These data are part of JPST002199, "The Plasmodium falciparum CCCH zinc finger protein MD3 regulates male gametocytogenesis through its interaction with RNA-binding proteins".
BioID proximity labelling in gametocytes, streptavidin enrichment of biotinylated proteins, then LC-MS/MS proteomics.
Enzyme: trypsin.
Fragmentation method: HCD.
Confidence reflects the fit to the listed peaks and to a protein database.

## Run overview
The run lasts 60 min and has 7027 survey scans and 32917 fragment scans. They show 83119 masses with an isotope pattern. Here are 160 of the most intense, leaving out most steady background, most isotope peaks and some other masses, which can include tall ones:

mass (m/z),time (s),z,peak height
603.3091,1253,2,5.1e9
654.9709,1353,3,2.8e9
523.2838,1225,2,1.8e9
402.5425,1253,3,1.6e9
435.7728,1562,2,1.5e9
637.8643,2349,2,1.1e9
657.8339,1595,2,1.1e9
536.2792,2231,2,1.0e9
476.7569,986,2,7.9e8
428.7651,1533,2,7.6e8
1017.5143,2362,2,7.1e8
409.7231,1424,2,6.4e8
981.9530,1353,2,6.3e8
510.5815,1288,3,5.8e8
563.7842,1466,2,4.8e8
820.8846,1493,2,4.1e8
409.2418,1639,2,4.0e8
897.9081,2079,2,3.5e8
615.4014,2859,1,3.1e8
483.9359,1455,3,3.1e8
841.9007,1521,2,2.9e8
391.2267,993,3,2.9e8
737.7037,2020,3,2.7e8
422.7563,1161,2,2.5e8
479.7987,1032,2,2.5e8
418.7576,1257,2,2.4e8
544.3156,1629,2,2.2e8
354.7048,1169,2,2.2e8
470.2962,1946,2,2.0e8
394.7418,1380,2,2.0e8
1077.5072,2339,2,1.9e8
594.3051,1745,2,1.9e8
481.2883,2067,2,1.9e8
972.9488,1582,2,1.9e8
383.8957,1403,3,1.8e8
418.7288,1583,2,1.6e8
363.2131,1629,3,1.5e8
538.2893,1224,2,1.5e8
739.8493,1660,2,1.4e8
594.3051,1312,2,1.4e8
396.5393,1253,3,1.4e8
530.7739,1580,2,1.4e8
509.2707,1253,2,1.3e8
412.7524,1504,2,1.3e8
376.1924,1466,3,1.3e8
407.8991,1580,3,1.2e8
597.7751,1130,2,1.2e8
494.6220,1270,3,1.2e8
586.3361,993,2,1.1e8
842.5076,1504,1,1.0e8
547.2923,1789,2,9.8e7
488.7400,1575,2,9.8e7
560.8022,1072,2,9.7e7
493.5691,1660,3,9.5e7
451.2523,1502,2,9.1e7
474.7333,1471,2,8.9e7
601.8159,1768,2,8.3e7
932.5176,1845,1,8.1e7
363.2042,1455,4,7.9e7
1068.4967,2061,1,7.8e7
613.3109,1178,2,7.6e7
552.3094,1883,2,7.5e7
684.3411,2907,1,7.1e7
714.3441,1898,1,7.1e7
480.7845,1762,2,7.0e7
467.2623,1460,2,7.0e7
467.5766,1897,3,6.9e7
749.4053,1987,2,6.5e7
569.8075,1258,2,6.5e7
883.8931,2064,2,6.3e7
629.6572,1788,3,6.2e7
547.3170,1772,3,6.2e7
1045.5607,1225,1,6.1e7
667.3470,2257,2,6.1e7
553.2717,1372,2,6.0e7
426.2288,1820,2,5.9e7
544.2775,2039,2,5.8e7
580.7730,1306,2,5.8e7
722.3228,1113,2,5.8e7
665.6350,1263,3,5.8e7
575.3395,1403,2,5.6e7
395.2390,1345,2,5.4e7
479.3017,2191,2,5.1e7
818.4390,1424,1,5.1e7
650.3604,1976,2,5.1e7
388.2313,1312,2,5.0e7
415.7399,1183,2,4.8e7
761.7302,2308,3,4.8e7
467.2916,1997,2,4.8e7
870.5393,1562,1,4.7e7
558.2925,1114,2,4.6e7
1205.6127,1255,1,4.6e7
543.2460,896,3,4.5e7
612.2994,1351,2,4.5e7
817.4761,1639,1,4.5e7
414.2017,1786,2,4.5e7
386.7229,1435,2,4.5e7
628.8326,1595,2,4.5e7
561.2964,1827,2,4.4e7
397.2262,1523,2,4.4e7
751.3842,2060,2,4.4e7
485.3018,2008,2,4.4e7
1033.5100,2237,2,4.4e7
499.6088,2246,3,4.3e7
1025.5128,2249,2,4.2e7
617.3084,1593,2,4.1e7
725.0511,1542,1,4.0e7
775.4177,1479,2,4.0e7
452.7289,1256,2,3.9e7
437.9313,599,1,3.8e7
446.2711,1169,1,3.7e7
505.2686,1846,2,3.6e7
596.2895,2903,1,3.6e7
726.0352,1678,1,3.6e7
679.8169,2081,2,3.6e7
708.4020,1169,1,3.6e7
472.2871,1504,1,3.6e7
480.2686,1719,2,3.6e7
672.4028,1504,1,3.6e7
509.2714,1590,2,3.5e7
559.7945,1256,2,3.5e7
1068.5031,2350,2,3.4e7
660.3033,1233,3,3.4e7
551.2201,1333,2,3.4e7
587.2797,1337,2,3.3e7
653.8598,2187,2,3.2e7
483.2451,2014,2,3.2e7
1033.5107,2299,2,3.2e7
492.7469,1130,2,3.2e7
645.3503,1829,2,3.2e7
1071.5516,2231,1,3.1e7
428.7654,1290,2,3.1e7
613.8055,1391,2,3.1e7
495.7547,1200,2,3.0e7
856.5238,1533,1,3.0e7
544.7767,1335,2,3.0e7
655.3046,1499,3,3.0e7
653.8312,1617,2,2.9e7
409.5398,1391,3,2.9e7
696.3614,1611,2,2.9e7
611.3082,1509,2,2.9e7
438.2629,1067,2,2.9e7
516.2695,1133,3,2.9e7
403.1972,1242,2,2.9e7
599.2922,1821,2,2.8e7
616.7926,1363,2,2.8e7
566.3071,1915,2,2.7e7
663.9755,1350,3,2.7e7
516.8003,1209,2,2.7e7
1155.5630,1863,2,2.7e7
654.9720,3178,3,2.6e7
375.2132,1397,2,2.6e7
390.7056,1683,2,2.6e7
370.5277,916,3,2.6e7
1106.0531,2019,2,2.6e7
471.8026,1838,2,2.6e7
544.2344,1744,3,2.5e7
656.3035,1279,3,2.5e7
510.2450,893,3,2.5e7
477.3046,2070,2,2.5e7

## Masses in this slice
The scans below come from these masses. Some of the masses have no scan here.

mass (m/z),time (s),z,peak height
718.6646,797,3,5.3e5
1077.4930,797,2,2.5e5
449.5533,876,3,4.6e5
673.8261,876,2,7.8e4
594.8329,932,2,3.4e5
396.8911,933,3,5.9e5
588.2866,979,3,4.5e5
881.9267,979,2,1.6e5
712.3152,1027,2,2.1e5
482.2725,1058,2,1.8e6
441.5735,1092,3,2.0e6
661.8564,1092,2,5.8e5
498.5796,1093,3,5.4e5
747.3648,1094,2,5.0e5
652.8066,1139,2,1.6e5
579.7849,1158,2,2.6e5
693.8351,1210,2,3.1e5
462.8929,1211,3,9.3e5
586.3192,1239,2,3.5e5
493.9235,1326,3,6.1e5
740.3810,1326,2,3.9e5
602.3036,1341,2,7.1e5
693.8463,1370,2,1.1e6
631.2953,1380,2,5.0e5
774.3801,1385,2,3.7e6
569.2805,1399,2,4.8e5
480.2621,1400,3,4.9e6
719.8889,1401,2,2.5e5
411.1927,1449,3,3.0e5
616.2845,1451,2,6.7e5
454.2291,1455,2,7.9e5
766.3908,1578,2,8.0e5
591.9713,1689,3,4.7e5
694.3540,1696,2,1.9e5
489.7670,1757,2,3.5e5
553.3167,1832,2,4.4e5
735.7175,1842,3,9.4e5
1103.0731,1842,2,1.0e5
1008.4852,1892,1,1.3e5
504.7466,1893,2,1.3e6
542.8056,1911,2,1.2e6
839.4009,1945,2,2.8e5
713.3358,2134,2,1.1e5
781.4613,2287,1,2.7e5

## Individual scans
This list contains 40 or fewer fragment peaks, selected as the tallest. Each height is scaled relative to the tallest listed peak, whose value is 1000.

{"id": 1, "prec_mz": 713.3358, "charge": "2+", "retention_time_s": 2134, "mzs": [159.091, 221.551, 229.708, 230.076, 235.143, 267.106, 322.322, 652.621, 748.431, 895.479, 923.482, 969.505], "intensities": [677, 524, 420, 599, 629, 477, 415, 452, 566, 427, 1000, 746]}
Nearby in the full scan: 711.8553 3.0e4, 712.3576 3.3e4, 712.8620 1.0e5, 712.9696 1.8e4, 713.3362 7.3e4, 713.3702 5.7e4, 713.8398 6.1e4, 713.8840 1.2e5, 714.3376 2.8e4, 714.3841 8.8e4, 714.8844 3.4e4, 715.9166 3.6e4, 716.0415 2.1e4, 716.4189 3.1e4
Top candidate: DNSWFDVSTINK [0.60]
Peak labels: 923.482 (y8); 159.091 (imm(W)); 230.076 (b2)

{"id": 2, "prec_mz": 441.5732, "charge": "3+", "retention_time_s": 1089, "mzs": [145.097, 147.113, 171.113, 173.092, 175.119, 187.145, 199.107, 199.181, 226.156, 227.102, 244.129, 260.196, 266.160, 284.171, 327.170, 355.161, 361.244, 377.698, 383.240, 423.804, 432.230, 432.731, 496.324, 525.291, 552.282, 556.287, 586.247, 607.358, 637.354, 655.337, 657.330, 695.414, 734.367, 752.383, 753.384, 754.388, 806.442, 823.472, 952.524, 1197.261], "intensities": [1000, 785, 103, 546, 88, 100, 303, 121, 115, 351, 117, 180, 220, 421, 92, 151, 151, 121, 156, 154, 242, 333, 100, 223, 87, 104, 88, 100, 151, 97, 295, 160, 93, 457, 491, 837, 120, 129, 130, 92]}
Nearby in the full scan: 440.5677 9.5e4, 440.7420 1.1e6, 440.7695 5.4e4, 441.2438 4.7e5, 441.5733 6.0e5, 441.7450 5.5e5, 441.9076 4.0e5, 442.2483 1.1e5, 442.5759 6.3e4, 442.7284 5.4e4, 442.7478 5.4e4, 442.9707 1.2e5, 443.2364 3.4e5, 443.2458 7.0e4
Top candidate: TATPEQAQLVHK [0.99]
Peak labels: 145.097 (a2); 147.113 (y1); 173.092 (b2); 284.171 (y2); 227.102 (int PE); 199.107 (int TP); 525.291 (y9^2+); 266.160 (y2-18); 695.414 (y6); 383.240 (y3); 355.161 (int PEQ); 952.524 (y8); 823.472 (y7); 171.113 (int TP-28); 496.324 (y4); 607.358 (y5-17)
Probable co-eluting peptide: KDFETLK, 2+, precursor 440.74. Ions: 244.129 (b2); 260.196 (y2); 361.244 (y3); 637.354 (y5); 734.367 (b6); 752.383 (y6)

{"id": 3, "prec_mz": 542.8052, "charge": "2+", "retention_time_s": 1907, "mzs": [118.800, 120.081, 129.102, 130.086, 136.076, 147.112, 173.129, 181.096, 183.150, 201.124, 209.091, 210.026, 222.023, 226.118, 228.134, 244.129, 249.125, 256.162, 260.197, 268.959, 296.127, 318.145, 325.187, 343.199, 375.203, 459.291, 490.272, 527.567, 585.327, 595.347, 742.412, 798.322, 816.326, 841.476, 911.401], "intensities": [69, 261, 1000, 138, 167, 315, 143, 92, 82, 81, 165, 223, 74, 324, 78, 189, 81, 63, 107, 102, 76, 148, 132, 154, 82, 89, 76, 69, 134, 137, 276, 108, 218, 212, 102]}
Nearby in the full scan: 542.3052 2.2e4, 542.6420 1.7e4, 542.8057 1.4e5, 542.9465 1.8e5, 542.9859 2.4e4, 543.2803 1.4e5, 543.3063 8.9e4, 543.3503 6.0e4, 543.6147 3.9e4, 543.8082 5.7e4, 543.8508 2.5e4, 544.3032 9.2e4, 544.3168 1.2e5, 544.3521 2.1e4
Top candidate: DKVFSTFLK [0.99]
Peak labels: 129.102 (y1-18); 226.118 (b2-18); 147.112 (y1); 742.412 (y6); 120.081 (imm(F)); 841.476 (y7); 244.129 (b2); 343.199 (b3); 130.086 (y1-17); 595.347 (y5); 325.187 (b3-18); 260.197 (y2); 249.125 (int TF); 490.272 (b4)

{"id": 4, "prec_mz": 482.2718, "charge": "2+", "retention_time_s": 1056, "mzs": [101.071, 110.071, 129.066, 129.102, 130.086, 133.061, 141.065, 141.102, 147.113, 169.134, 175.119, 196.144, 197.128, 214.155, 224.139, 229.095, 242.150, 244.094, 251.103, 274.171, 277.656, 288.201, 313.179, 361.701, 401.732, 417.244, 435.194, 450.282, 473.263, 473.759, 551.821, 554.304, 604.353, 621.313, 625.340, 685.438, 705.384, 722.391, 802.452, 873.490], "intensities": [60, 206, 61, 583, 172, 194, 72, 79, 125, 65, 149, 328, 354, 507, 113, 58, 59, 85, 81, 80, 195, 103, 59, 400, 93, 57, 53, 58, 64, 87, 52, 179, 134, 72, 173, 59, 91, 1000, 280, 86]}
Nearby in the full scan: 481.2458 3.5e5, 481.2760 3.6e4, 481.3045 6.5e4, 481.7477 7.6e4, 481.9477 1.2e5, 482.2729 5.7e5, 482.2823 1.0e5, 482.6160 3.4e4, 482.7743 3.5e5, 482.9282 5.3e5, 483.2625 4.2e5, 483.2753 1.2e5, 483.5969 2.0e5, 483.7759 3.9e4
Top candidate: QLPAHELR [0.99]
Peak labels: 722.391 (y6); 214.155 (a2); 361.701 (y6^2+); 110.071 (imm(H)); 277.656 (y4^2+); 554.304 (y4); 625.340 (y5); 175.119 (y1); 224.139 (b2-18); 288.201 (y2); 473.759 (p-17^2+); 473.263 (p-18^2+); 101.071 (a1); 313.179 (y5^2+); 242.150 (b2); 417.244 (y3)
Probable co-eluting peptide: DQTTKAPTGPFKR, 3+, precursor 482.93. Ions: 244.094 (b2); 450.282 (y3); 604.353 (y5); 802.452 (y7); 873.490 (y8)

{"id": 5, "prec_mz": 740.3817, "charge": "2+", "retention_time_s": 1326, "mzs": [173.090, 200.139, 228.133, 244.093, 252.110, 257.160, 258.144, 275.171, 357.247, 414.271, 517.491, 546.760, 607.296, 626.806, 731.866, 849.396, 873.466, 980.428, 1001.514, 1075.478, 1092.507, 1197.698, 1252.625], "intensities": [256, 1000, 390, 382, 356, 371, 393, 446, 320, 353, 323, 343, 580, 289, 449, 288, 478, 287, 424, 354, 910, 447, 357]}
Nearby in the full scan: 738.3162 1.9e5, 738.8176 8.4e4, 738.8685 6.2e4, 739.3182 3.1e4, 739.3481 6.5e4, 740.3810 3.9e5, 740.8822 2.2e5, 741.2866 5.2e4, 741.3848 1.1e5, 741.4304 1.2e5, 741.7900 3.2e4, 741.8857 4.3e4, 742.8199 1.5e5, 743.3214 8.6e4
Top candidate: NINHQLENELQK [0.90]
Peak labels: 200.139 (a2); 1092.507 (b9); 607.296 (b5); 873.466 (y7); 731.866 (p-17^2+); 275.171 (y2); 1001.514 (y8); 258.144 (y2-17); 228.133 (b2); 244.093 (int EN); 257.160 (y2-18); 1252.625 (y10); 252.110 (int NH); 1075.478 (b9-17); 546.760 (b9^2+); 626.806 (y10^2+)

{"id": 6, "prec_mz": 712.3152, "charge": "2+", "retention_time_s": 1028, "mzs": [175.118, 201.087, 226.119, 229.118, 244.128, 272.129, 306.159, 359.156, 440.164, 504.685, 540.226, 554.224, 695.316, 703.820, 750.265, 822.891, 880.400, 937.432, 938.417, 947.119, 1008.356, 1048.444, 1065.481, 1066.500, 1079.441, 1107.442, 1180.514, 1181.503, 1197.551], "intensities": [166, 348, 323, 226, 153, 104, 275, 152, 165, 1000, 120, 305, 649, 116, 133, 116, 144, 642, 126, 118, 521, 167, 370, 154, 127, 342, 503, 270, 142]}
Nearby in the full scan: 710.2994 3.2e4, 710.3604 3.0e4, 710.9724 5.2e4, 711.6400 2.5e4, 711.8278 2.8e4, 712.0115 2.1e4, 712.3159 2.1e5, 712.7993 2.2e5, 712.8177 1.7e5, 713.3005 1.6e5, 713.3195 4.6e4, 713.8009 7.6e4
Top candidate: DKDQGGQPYEMR [0.99]
Peak labels: 695.316 (y5); 937.432 (y8); 1180.514 (y10); 1065.481 (y9); 226.119 (b2-18); 306.159 (y2); 1048.444 (y9-17); 175.118 (y1); 244.128 (b2); 359.156 (b3); 880.400 (y7)

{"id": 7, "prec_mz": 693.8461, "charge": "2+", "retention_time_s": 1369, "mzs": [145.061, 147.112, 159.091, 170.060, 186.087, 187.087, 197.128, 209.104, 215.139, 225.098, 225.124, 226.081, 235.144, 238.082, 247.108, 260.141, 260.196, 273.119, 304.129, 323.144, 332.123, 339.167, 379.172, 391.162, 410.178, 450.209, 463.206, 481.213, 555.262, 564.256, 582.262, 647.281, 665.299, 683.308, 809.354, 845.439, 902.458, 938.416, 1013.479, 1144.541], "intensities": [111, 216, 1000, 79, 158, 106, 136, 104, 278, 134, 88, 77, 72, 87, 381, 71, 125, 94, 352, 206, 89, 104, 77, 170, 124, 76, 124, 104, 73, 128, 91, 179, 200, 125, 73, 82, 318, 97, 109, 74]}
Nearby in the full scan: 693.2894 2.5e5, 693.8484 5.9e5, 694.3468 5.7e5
Top candidate: ELNQGNEDNIIK [0.90]
Peak labels: 902.458 (y8); 215.139 (a2); 147.112 (y1); 260.196 (y2); 1013.479 (y9-17); 339.167 (b3-18); 225.124 (b2-18); 845.439 (y7); 1144.541 (y10)

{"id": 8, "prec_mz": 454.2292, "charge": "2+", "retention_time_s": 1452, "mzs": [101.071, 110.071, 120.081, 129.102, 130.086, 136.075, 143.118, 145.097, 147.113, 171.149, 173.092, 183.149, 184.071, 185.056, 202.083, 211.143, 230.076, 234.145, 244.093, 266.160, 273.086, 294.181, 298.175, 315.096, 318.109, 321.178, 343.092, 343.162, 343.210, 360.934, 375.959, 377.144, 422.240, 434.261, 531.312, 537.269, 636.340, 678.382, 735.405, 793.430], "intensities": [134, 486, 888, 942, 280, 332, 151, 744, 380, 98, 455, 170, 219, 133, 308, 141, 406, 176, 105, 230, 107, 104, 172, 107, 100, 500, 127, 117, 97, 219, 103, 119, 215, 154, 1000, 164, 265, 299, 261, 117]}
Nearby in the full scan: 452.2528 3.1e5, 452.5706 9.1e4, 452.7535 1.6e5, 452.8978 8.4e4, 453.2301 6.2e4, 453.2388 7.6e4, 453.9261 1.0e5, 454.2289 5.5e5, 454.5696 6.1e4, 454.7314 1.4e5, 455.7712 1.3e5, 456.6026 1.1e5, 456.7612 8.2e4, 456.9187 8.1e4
Top candidate: NDFPLSSK [0.99]
Peak labels: 531.312 (y5); 129.102 (y1-18); 120.081 (imm(F)); 321.178 (y3); 230.076 (b2); 147.113 (y1); 202.083 (a2); 678.382 (y6); 130.086 (y1-17); 266.160 (y5^2+); 234.145 (y2); 298.175 (int PLS); 183.149 (int PL-28); 434.261 (y4); 211.143 (int PL); 377.144 (b3)

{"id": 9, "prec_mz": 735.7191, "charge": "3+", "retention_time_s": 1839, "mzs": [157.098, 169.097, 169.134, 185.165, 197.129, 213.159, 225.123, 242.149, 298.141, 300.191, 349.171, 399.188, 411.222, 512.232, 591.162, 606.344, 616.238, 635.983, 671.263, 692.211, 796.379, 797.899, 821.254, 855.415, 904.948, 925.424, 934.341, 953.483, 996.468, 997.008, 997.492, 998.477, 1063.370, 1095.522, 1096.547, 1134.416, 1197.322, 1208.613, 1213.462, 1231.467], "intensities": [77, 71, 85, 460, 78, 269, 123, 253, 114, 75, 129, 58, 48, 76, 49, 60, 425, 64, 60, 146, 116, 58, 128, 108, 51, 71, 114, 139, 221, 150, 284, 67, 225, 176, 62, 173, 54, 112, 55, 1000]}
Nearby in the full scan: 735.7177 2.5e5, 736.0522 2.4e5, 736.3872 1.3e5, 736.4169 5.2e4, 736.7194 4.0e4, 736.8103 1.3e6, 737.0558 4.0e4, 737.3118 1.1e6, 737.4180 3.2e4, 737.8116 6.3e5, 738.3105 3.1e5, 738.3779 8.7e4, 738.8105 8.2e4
Top candidate: VLSPVDSGNKLVAEGNLYSDK [0.99]
Peak labels: 185.165 (a2); 213.159 (b2); 996.468 (y9); 1095.522 (y10); 997.008 (y19^2+); 953.483 (y18^2+); 349.171 (y3); 796.379 (y7); 1208.613 (y11); 855.415 (y16^2+); 512.232 (y4); 300.191 (b3); 925.424 (y8); 635.983 (y18^3+); 797.899 (y15^2+); 399.188 (int SPVD); 904.948 (y17^2+)

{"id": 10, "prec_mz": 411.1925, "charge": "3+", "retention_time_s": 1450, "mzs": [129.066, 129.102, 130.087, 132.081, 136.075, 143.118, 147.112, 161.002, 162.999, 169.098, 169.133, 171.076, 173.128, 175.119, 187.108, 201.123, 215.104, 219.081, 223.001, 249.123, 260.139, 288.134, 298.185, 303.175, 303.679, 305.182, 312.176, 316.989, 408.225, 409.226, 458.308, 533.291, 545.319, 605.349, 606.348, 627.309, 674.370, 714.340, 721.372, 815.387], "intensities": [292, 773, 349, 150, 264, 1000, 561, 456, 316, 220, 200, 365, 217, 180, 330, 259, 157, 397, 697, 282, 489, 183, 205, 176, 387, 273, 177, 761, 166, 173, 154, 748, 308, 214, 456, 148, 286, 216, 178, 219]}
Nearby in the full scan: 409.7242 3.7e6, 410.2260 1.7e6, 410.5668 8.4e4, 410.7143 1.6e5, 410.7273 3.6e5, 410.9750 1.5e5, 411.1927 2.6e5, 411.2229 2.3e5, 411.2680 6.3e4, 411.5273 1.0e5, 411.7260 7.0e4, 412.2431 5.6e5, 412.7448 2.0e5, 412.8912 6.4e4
Top candidate: GIDMTSLDHDK [0.90]
Peak labels: 143.118 (a2); 129.102 (y1-18); 147.112 (y1); 130.087 (y1-17); 815.387 (y7); 714.340 (y6); 627.309 (y5)

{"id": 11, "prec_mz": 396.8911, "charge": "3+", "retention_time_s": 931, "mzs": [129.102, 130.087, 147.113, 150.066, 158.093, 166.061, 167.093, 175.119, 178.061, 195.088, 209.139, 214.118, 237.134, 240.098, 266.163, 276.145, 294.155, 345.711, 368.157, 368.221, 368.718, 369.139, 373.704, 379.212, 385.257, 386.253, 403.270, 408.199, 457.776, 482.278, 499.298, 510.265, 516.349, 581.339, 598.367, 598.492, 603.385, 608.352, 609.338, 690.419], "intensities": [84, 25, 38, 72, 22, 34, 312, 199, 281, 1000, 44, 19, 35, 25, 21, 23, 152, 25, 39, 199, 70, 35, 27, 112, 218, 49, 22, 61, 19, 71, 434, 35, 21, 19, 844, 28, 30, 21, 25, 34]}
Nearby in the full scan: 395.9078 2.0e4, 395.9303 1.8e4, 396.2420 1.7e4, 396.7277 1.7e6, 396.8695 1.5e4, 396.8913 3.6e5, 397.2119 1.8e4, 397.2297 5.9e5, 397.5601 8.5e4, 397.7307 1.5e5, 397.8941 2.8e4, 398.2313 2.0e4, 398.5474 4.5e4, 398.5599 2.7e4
Top candidate: QEQLSSIQKK [0.90]
Peak labels: 385.257 (y3-18); 129.102 (y1-18); 368.157 (b3-18); 147.113 (y1); 369.139 (b3-17); 690.419 (y6); 603.385 (y5); 345.711 (y6^2+); 240.098 (b2-18); 130.087 (y1-17); 403.270 (y3); 516.349 (y4); 457.776 (y8-17^2+)

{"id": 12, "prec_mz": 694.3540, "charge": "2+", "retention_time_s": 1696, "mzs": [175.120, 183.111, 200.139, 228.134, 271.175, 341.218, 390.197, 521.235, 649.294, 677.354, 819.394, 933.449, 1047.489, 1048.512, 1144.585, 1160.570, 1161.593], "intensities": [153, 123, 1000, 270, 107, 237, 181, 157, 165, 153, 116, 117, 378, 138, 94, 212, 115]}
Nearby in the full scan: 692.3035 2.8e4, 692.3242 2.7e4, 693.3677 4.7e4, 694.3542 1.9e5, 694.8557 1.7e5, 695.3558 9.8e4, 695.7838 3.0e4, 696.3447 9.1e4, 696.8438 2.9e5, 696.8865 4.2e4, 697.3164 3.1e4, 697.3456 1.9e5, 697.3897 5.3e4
Top candidate: NLINNGLQMNEK [0.99]
Peak labels: 200.139 (a2); 1047.489 (y9); 228.134 (b2); 341.218 (b3); 1160.570 (y10); 390.197 (y3); 649.294 (y5); 521.235 (y4); 933.449 (y8); 819.394 (y7)

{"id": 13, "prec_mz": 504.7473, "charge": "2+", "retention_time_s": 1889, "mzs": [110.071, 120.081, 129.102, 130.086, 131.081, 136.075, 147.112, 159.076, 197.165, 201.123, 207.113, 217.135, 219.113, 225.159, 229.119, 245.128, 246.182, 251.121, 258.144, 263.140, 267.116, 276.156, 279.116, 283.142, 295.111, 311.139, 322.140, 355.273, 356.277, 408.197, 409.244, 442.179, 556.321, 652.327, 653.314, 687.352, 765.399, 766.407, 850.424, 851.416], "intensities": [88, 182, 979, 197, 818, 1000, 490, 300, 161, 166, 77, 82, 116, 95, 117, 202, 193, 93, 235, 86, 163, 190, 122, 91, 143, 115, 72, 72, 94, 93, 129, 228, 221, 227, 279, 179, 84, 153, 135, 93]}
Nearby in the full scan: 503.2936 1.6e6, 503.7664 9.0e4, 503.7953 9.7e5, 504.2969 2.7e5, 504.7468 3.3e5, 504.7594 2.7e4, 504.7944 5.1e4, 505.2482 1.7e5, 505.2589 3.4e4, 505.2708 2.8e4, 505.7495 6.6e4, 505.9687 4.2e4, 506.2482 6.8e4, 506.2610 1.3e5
Top candidate: SAYMFYVK [0.99]
Peak labels: 136.075 (imm(Y)); 129.102 (y1-18); 131.081 (a2); 147.112 (y1); 159.076 (b2); 442.179 (int YMF); 130.086 (y1-17); 246.182 (y2); 120.081 (imm(F)); 687.352 (y5); 267.116 (int YM-28); 295.111 (int YM); 850.424 (y6); 409.244 (y3); 279.116 (int MF); 311.139 (int FY); 251.121 (int MF-28); 283.142 (int FY-28); 263.140 (int YV); 322.140 (b3)

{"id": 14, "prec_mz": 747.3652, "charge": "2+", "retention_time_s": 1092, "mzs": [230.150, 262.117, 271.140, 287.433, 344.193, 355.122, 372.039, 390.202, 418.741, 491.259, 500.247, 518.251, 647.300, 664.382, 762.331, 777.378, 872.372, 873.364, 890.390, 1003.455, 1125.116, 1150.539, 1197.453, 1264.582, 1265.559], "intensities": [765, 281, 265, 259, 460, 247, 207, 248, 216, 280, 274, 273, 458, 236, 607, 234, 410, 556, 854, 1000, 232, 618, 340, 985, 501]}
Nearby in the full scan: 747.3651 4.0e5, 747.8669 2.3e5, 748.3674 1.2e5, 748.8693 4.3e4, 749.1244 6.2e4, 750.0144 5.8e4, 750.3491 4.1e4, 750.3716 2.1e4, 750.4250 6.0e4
Top candidate: TKNFIQDEQQDK [0.99]
Peak labels: 1003.455 (y8); 1264.582 (y10); 890.390 (y7); 230.150 (b2); 1150.539 (y9); 762.331 (y6); 873.364 (y7-17); 344.193 (b3); 647.300 (y5); 872.372 (y7-18); 262.117 (int NF); 491.259 (b4); 500.247 (y4-18); 518.251 (y4); 390.202 (y3)

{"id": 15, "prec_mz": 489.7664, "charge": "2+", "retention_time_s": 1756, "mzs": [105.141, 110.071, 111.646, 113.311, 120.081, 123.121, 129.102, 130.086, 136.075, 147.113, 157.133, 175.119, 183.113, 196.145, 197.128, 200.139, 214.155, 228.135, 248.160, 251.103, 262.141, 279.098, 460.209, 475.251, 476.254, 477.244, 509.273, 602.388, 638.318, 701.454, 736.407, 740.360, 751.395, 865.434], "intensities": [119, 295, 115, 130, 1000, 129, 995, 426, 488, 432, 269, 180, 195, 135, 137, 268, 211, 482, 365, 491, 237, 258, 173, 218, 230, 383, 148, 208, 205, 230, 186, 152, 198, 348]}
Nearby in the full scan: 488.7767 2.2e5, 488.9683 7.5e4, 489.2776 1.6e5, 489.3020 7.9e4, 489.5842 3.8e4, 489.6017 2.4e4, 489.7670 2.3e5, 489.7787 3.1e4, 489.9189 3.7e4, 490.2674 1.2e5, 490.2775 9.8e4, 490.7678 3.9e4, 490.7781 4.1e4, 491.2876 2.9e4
Top candidate: INIENFTK [0.99]
Peak labels: 120.081 (imm(F)); 129.102 (y1-18); 228.135 (b2); 147.113 (y1); 130.086 (y1-17); 248.160 (y2); 865.434 (y7); 200.139 (a2); 638.318 (y5); 751.395 (y6); 509.273 (y4)

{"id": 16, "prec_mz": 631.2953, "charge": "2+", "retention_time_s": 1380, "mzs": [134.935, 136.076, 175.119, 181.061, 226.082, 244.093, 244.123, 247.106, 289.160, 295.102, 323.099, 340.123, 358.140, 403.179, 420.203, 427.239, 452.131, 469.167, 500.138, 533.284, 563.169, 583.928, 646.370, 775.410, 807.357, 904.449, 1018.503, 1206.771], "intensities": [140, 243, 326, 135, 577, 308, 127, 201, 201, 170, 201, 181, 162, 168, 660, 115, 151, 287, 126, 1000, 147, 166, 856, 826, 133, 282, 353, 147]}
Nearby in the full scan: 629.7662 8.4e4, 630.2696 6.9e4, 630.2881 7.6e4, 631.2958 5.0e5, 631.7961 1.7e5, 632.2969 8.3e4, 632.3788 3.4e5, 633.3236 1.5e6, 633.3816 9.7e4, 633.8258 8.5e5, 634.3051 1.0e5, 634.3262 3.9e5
Top candidate: ENNEEIIMNR [0.99]
Peak labels: 533.284 (y4); 646.370 (y5); 775.410 (y6); 420.203 (y3); 226.082 (b2-18); 1018.503 (y8); 175.119 (y1); 244.093 (b2); 469.167 (b4-18); 904.449 (y7); 289.160 (y2); 340.123 (b3-18); 403.179 (y3-17); 358.140 (b3)

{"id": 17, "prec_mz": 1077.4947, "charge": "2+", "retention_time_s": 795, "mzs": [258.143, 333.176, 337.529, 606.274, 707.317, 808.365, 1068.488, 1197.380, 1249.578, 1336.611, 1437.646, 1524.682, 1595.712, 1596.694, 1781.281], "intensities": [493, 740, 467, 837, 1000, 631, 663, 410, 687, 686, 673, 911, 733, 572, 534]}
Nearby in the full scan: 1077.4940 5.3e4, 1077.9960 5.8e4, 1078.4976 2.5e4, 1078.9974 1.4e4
Top candidate: KEEATASTSGAANQTTGTDADK [0.90]
Peak labels: 707.317 (y7); 1524.682 (y16); 606.274 (y6); 333.176 (y3); 1595.712 (y17); 1249.578 (y13); 1336.611 (y14); 1437.646 (y15); 1068.488 (p-18^2+); 808.365 (y8); 258.143 (b2)

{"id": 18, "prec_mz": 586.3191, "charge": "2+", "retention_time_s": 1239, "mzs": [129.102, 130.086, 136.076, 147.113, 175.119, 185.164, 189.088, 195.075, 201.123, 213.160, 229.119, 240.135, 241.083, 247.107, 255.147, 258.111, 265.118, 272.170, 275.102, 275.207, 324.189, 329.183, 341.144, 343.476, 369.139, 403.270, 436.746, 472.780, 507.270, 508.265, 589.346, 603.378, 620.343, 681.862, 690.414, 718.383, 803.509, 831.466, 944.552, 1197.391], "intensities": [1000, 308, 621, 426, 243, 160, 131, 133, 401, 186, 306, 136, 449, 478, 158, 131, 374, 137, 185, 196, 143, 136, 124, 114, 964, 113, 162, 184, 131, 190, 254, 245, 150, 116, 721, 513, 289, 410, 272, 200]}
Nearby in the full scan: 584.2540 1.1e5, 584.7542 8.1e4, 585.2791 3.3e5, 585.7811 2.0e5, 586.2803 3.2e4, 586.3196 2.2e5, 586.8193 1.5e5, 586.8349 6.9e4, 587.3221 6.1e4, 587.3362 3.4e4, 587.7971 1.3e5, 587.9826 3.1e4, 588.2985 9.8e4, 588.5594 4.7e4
Against scan 11, this peptide measures about 17.03 Da lighter. The peaks in common include scan 11's y1, y3, y5 and y6.
Top candidate: (pyro)-QEQLSSIQKK [0.99]
Peak labels: 129.102 (y1-18); 369.139 (b3); 690.414 (y6); 241.083 (b2); 147.113 (y1); 130.086 (y1-17); 803.509 (y7); 603.378 (y5); 275.207 (y2); 329.183 (int QLS); 341.144 (a3); 403.270 (y3)

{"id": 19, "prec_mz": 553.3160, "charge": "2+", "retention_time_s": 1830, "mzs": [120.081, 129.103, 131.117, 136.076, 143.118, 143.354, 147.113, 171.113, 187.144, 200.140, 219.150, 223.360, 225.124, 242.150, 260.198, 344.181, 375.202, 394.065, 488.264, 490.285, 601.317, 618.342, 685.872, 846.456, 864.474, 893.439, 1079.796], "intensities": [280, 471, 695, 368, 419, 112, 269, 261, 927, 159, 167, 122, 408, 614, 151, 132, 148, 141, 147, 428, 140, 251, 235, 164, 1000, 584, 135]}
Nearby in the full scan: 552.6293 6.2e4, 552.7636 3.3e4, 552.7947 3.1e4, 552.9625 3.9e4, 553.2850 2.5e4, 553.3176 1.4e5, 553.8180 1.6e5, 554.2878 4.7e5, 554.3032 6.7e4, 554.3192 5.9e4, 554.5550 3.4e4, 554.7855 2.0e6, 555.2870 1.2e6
Top candidate: LQFVQTELK [0.99]
Peak labels: 864.474 (y7); 242.150 (b2); 129.103 (y1-18); 490.285 (y4); 225.124 (b2-17); 120.081 (imm(F)); 147.113 (y1); 618.342 (y5); 846.456 (y7-18); 260.198 (y2); 375.202 (int QFV); 488.264 (y8-17^2+); 601.317 (y5-17); 344.181 (int TEL)

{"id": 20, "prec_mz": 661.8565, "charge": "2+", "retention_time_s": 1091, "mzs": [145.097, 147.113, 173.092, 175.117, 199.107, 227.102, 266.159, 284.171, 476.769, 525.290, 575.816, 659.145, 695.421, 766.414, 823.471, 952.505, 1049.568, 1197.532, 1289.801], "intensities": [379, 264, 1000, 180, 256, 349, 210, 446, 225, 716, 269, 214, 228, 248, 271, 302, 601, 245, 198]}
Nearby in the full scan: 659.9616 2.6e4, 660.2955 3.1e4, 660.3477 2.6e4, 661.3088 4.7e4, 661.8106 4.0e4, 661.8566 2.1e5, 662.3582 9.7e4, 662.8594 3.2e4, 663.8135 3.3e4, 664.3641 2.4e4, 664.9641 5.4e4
The same neutral mass as scan 2, at another charge and at about the same time. Shared peaks include that scan's b2, y1, y2, y6, y7, y8 and y9^2+.
Top candidate: TATPEQAQLVHK [0.99]
Peak labels: 173.092 (b2); 525.290 (y9^2+); 1049.568 (y9); 284.171 (y2); 145.097 (a2); 227.102 (int PE); 952.505 (y8); 823.471 (y7); 575.816 (y10^2+); 147.113 (y1); 199.107 (int TP); 695.421 (y6); 476.769 (y8^2+); 266.159 (y2-18)

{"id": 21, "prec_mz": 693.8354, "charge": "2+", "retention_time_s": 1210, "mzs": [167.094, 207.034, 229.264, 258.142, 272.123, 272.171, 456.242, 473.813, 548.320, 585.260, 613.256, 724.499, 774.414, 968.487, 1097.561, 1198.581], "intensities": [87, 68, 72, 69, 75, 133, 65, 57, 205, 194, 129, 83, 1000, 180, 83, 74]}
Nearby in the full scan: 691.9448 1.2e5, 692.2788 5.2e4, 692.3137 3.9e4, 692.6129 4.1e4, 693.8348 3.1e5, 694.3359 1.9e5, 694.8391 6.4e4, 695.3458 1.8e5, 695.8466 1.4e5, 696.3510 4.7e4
Top candidate: STTEGHPEYLPR [0.99]
Peak labels: 774.414 (y6); 548.320 (y4); 585.260 (a6); 968.487 (y8); 272.171 (y2); 613.256 (b6); 272.123 (b3-18); 1198.581 (y10); 456.242 (y7^2+)

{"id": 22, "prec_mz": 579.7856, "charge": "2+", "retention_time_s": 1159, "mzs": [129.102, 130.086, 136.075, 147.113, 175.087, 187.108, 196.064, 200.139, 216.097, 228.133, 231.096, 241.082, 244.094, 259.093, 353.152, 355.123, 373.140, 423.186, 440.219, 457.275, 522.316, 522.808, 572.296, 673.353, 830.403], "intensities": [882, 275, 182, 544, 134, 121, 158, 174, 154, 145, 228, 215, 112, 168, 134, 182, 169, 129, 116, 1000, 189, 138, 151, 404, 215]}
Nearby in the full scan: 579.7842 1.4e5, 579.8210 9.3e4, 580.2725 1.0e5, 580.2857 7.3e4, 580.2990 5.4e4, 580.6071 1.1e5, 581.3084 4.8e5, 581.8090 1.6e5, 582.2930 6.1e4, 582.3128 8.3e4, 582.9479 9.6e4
Top candidate: EENITDPNVK [0.99]
Peak labels: 457.275 (y4); 129.102 (y1-18); 147.113 (y1); 673.353 (y6); 130.086 (y1-17); 231.096 (a2); 241.082 (b2-18); 355.123 (b3-18); 200.139 (int NI-28); 373.140 (b3); 259.093 (b2); 216.097 (int EN-28); 572.296 (y5); 228.133 (int NI); 244.094 (int EN)

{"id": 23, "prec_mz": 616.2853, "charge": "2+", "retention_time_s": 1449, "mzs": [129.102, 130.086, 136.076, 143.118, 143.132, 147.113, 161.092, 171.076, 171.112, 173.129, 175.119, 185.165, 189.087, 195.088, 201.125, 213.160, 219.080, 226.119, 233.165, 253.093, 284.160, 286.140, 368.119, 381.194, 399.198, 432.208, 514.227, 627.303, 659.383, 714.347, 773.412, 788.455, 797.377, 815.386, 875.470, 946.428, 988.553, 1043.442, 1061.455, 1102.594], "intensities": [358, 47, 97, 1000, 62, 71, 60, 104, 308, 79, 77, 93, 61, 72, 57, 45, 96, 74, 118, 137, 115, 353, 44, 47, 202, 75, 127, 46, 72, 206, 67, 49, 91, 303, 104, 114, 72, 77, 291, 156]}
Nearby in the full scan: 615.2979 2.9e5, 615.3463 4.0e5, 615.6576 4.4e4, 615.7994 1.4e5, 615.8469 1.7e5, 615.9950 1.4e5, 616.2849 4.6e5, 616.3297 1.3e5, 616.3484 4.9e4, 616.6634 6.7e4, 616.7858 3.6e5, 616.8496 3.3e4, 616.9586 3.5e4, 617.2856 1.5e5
Same neutral mass as scan 10, in a different charge state and at about the same time. Shared peaks include that scan's y1, y5, y6 and y7.
Top candidate: GIDMTSLDHDK [0.99]
Peak labels: 143.118 (a2); 129.102 (y1-18); 286.140 (b3); 171.112 (b2); 815.386 (y7); 1061.455 (y9); 714.347 (y6); 399.198 (y3); 253.093 (int DH); 514.227 (y4); 946.428 (y8); 171.076 (int TS-18); 797.377 (y7-18); 173.129 (int SL-28); 1043.442 (y9-18); 147.113 (y1); 189.087 (int TS); 161.092 (int TS-28); 201.125 (int SL); 381.194 (y3-18); 130.086 (y1-17); 627.303 (y5); 368.119 (int DHD)

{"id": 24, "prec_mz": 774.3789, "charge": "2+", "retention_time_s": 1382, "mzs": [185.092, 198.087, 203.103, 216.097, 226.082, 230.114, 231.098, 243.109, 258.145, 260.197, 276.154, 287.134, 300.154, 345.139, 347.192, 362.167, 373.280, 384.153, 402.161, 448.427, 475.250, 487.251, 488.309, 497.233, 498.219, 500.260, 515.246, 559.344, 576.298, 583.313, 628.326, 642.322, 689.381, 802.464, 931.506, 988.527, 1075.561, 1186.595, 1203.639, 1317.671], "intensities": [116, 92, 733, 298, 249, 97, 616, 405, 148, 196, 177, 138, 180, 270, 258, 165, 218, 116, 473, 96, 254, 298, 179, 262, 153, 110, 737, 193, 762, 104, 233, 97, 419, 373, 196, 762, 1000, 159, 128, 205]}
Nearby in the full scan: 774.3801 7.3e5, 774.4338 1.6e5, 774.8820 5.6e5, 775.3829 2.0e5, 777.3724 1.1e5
Top candidate: TENQSGELLTQAEK [0.99]
Peak labels: 1075.561 (y10); 576.298 (y5); 988.527 (y9); 203.103 (a2); 231.098 (b2); 402.161 (int QSGE); 689.381 (y6); 243.109 (int NQ); 802.464 (y7); 216.097 (int QS); 345.139 (b3); 347.192 (y3); 475.250 (y4); 1317.671 (y12); 931.506 (y8); 300.154 (int GEL); 276.154 (y2); 1186.595 (y11-17); 258.145 (y2-18); 230.114 (int TQ); 198.087 (int QS-18)

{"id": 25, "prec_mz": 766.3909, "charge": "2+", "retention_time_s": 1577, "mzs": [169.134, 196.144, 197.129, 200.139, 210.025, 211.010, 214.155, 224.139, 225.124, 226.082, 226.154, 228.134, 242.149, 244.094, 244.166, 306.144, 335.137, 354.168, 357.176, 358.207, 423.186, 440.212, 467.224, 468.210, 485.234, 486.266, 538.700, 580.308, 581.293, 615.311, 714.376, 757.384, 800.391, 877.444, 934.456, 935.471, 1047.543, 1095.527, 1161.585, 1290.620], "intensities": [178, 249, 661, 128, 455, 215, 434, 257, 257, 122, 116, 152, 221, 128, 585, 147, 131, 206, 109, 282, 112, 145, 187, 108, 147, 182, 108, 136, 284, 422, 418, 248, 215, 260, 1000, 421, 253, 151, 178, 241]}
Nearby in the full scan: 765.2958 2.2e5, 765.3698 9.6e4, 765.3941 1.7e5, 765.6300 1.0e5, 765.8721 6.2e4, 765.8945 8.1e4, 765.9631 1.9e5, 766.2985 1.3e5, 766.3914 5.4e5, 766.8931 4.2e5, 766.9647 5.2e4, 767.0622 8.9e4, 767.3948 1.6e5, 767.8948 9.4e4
Top candidate: QLENLGYVEQNPK [0.99]
Peak labels: 934.456 (y8); 244.166 (y2); 214.155 (a2); 615.311 (y5); 714.376 (y6); 581.293 (y10^2+); 358.207 (y3); 877.444 (y7); 224.139 (b2-18); 225.124 (b2-17); 1047.543 (y9); 757.384 (p-18^2+); 1290.620 (y11); 242.149 (b2); 800.391 (b7-18); 354.168 (b3-17); 467.224 (b4-18); 486.266 (y4); 1161.585 (y10); 228.134 (int NL); 485.234 (b4); 580.308 (b5-18); 244.094 (int EN); 200.139 (int NL-28); 226.082 (int EN-18); 226.154 (y2-18); 357.176 (int LEN); 468.210 (b4-17)

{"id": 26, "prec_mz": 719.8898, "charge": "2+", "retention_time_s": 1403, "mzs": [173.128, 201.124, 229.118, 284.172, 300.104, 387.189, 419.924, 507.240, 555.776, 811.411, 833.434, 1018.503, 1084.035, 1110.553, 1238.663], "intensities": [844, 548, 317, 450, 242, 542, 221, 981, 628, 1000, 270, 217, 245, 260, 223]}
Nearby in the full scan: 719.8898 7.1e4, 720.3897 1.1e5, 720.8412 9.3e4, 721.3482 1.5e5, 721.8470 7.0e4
Top candidate: TVGEIKPALMDHK [0.90]
Peak labels: 811.411 (y7); 173.128 (a2); 201.124 (b2); 387.189 (b4); 284.172 (y2); 1238.663 (y11)

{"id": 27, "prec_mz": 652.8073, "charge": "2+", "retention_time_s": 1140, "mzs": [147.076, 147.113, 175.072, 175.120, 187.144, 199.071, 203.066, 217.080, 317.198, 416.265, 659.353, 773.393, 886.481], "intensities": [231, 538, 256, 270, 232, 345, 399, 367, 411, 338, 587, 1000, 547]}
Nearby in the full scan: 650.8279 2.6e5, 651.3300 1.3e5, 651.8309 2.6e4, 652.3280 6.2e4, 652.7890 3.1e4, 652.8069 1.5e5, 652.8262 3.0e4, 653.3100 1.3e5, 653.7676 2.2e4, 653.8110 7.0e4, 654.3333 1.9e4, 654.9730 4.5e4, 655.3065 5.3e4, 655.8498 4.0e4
Top candidate: SDSELNNEVAAR [0.99]
Peak labels: 773.393 (y7); 659.353 (y6); 886.481 (y8); 317.198 (y3); 203.066 (b2); 416.265 (y4); 175.120 (y1); 175.072 (a2)

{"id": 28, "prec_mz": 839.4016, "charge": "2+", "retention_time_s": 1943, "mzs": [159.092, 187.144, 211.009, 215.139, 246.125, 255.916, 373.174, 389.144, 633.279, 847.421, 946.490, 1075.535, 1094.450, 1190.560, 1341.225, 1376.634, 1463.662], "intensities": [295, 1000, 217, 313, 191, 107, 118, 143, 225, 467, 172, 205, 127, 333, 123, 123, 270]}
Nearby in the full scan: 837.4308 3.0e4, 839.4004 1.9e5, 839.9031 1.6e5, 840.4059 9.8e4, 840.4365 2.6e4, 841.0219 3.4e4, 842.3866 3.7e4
Top candidate: TISWDEVTINEQDK [0.99]
Peak labels: 187.144 (a2); 847.421 (y7); 1190.560 (y10); 215.139 (b2); 159.092 (imm(W)); 1463.662 (y12); 633.279 (y5); 1075.535 (y9); 946.490 (y8); 389.144 (int SWD); 1376.634 (y11); 373.174 (y3-17)

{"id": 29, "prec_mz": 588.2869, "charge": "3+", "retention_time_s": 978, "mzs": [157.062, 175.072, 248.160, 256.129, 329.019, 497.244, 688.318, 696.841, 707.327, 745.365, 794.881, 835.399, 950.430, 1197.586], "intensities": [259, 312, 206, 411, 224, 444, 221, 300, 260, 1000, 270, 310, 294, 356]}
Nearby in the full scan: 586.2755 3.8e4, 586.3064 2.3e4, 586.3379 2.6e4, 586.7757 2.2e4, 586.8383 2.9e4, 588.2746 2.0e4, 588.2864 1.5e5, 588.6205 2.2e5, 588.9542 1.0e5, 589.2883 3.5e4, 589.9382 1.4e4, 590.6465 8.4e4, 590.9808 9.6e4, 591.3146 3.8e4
Top candidate: SSVPTNNIDKNEDTTK [0.90]
Peak labels: 745.365 (y13^2+); 497.244 (y13^3+); 256.129 (b3-18); 175.072 (b2); 696.841 (y12^2+); 950.430 (y8); 794.881 (y14^2+); 707.327 (y6); 157.062 (b2-18); 688.318 (y12-17^2+); 248.160 (y2)

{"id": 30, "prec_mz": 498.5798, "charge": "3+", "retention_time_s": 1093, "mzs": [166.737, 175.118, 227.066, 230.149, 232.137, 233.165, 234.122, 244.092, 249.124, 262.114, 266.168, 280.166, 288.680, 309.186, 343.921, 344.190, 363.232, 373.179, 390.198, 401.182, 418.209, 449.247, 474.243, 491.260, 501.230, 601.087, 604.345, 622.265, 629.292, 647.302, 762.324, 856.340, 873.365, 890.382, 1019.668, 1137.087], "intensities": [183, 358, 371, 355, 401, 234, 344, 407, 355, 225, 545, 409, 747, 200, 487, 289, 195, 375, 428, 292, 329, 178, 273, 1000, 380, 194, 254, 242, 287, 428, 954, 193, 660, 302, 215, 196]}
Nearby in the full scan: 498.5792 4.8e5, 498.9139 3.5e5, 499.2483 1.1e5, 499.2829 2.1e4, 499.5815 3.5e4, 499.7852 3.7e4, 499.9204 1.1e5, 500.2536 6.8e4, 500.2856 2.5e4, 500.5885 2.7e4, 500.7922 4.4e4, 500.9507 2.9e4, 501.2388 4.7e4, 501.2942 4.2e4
The same neutral mass as scan 14, in a different charge state and at about the same time. Shared peaks include scan 14's b2, b3, b4, y3, y5, y6 and y7.
Top candidate: TKNFIQDEQQDK [0.99]
Peak labels: 491.260 (b4); 762.324 (y6); 647.302 (y5); 390.198 (y3); 244.092 (int QD); 501.230 (y4-17); 230.149 (b2); 890.382 (y7); 344.190 (b3); 629.292 (y5-18); 604.345 (b5)

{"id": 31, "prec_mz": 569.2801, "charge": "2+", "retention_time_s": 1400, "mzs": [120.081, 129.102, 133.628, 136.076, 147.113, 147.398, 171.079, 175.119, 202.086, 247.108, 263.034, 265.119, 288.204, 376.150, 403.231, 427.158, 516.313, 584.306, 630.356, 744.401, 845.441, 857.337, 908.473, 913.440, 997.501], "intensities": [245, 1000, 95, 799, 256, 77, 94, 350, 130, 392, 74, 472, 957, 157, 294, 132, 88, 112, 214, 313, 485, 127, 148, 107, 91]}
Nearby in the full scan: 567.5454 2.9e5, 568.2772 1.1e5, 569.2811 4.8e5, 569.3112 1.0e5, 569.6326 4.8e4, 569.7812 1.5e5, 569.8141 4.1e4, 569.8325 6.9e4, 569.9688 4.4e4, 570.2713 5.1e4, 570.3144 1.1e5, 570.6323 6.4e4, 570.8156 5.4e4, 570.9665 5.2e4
Top candidate: EYTNNIDIR [0.99]
Peak labels: 288.204 (y2); 136.076 (imm(Y)); 845.441 (y7); 265.119 (a2); 175.119 (y1); 744.401 (y6); 403.231 (y3); 630.356 (y5); 376.150 (b3-18); 516.313 (y4)

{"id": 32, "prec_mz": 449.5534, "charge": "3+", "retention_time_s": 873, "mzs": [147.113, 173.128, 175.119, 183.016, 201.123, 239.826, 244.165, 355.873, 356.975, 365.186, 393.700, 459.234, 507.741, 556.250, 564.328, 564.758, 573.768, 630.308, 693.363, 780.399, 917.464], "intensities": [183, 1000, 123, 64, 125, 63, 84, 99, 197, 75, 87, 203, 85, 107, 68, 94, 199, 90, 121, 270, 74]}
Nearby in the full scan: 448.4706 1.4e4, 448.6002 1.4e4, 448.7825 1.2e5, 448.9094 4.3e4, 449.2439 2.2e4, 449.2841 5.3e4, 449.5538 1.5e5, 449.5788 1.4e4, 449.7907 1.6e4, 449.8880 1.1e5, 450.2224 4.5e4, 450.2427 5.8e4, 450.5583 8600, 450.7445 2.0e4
Top candidate: SLDNHSENFKR [0.99]
Peak labels: 173.128 (a2); 780.399 (y6); 459.234 (y7^2+); 573.768 (y9^2+); 201.123 (b2); 175.119 (y1); 693.363 (y5); 564.758 (y9-18^2+); 630.308 (y10^2+); 507.741 (y8-17^2+); 917.464 (y7); 564.328 (y4)

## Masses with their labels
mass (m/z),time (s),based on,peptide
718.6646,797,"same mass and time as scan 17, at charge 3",KEEATASTSGAANQTTGTDADK
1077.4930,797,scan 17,KEEATASTSGAANQTTGTDADK
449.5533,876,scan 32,SLDNHSENFKR
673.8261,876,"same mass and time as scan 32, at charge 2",SLDNHSENFKR
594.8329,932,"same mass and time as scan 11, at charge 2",QEQLSSIQKK
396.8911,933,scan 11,QEQLSSIQKK
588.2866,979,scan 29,SSVPTNNIDKNEDTTK
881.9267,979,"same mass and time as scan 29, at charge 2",SSVPTNNIDKNEDTTK
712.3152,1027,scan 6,DKDQGGQPYEMR
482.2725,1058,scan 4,QLPAHELR
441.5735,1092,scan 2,TATPEQAQLVHK
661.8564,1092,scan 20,TATPEQAQLVHK
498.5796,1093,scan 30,TKNFIQDEQQDK
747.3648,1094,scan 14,TKNFIQDEQQDK
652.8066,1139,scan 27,SDSELNNEVAAR
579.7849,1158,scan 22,EENITDPNVK
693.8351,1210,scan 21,STTEGHPEYLPR
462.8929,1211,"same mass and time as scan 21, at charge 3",STTEGHPEYLPR
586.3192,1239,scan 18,(pyro)-QEQLSSIQKK
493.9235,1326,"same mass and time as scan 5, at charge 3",NINHQLENELQK
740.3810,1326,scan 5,NINHQLENELQK
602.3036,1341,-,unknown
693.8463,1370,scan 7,ELNQGNEDNIIK
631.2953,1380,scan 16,ENNEEIIMNR
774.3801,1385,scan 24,TENQSGELLTQAEK
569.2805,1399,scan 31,EYTNNIDIR
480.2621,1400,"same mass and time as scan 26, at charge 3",TVGEIKPALMDHK
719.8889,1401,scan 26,TVGEIKPALMDHK
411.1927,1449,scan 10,GIDMTSLDHDK
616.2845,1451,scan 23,GIDMTSLDHDK
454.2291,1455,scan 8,NDFPLSSK
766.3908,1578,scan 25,QLENLGYVEQNPK
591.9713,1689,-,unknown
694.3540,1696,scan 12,NLINNGLQMNEK
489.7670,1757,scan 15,INIENFTK
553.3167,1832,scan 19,LQFVQTELK
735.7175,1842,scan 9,VLSPVDSGNKLVAEGNLYSDK
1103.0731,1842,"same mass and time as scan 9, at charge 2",VLSPVDSGNKLVAEGNLYSDK
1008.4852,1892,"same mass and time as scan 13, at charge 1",SAYMFYVK
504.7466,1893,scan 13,SAYMFYVK
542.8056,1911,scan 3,DKVFSTFLK
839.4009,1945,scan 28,TISWDEVTINEQDK
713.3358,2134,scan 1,DNSWFDVSTINK (uncertain)
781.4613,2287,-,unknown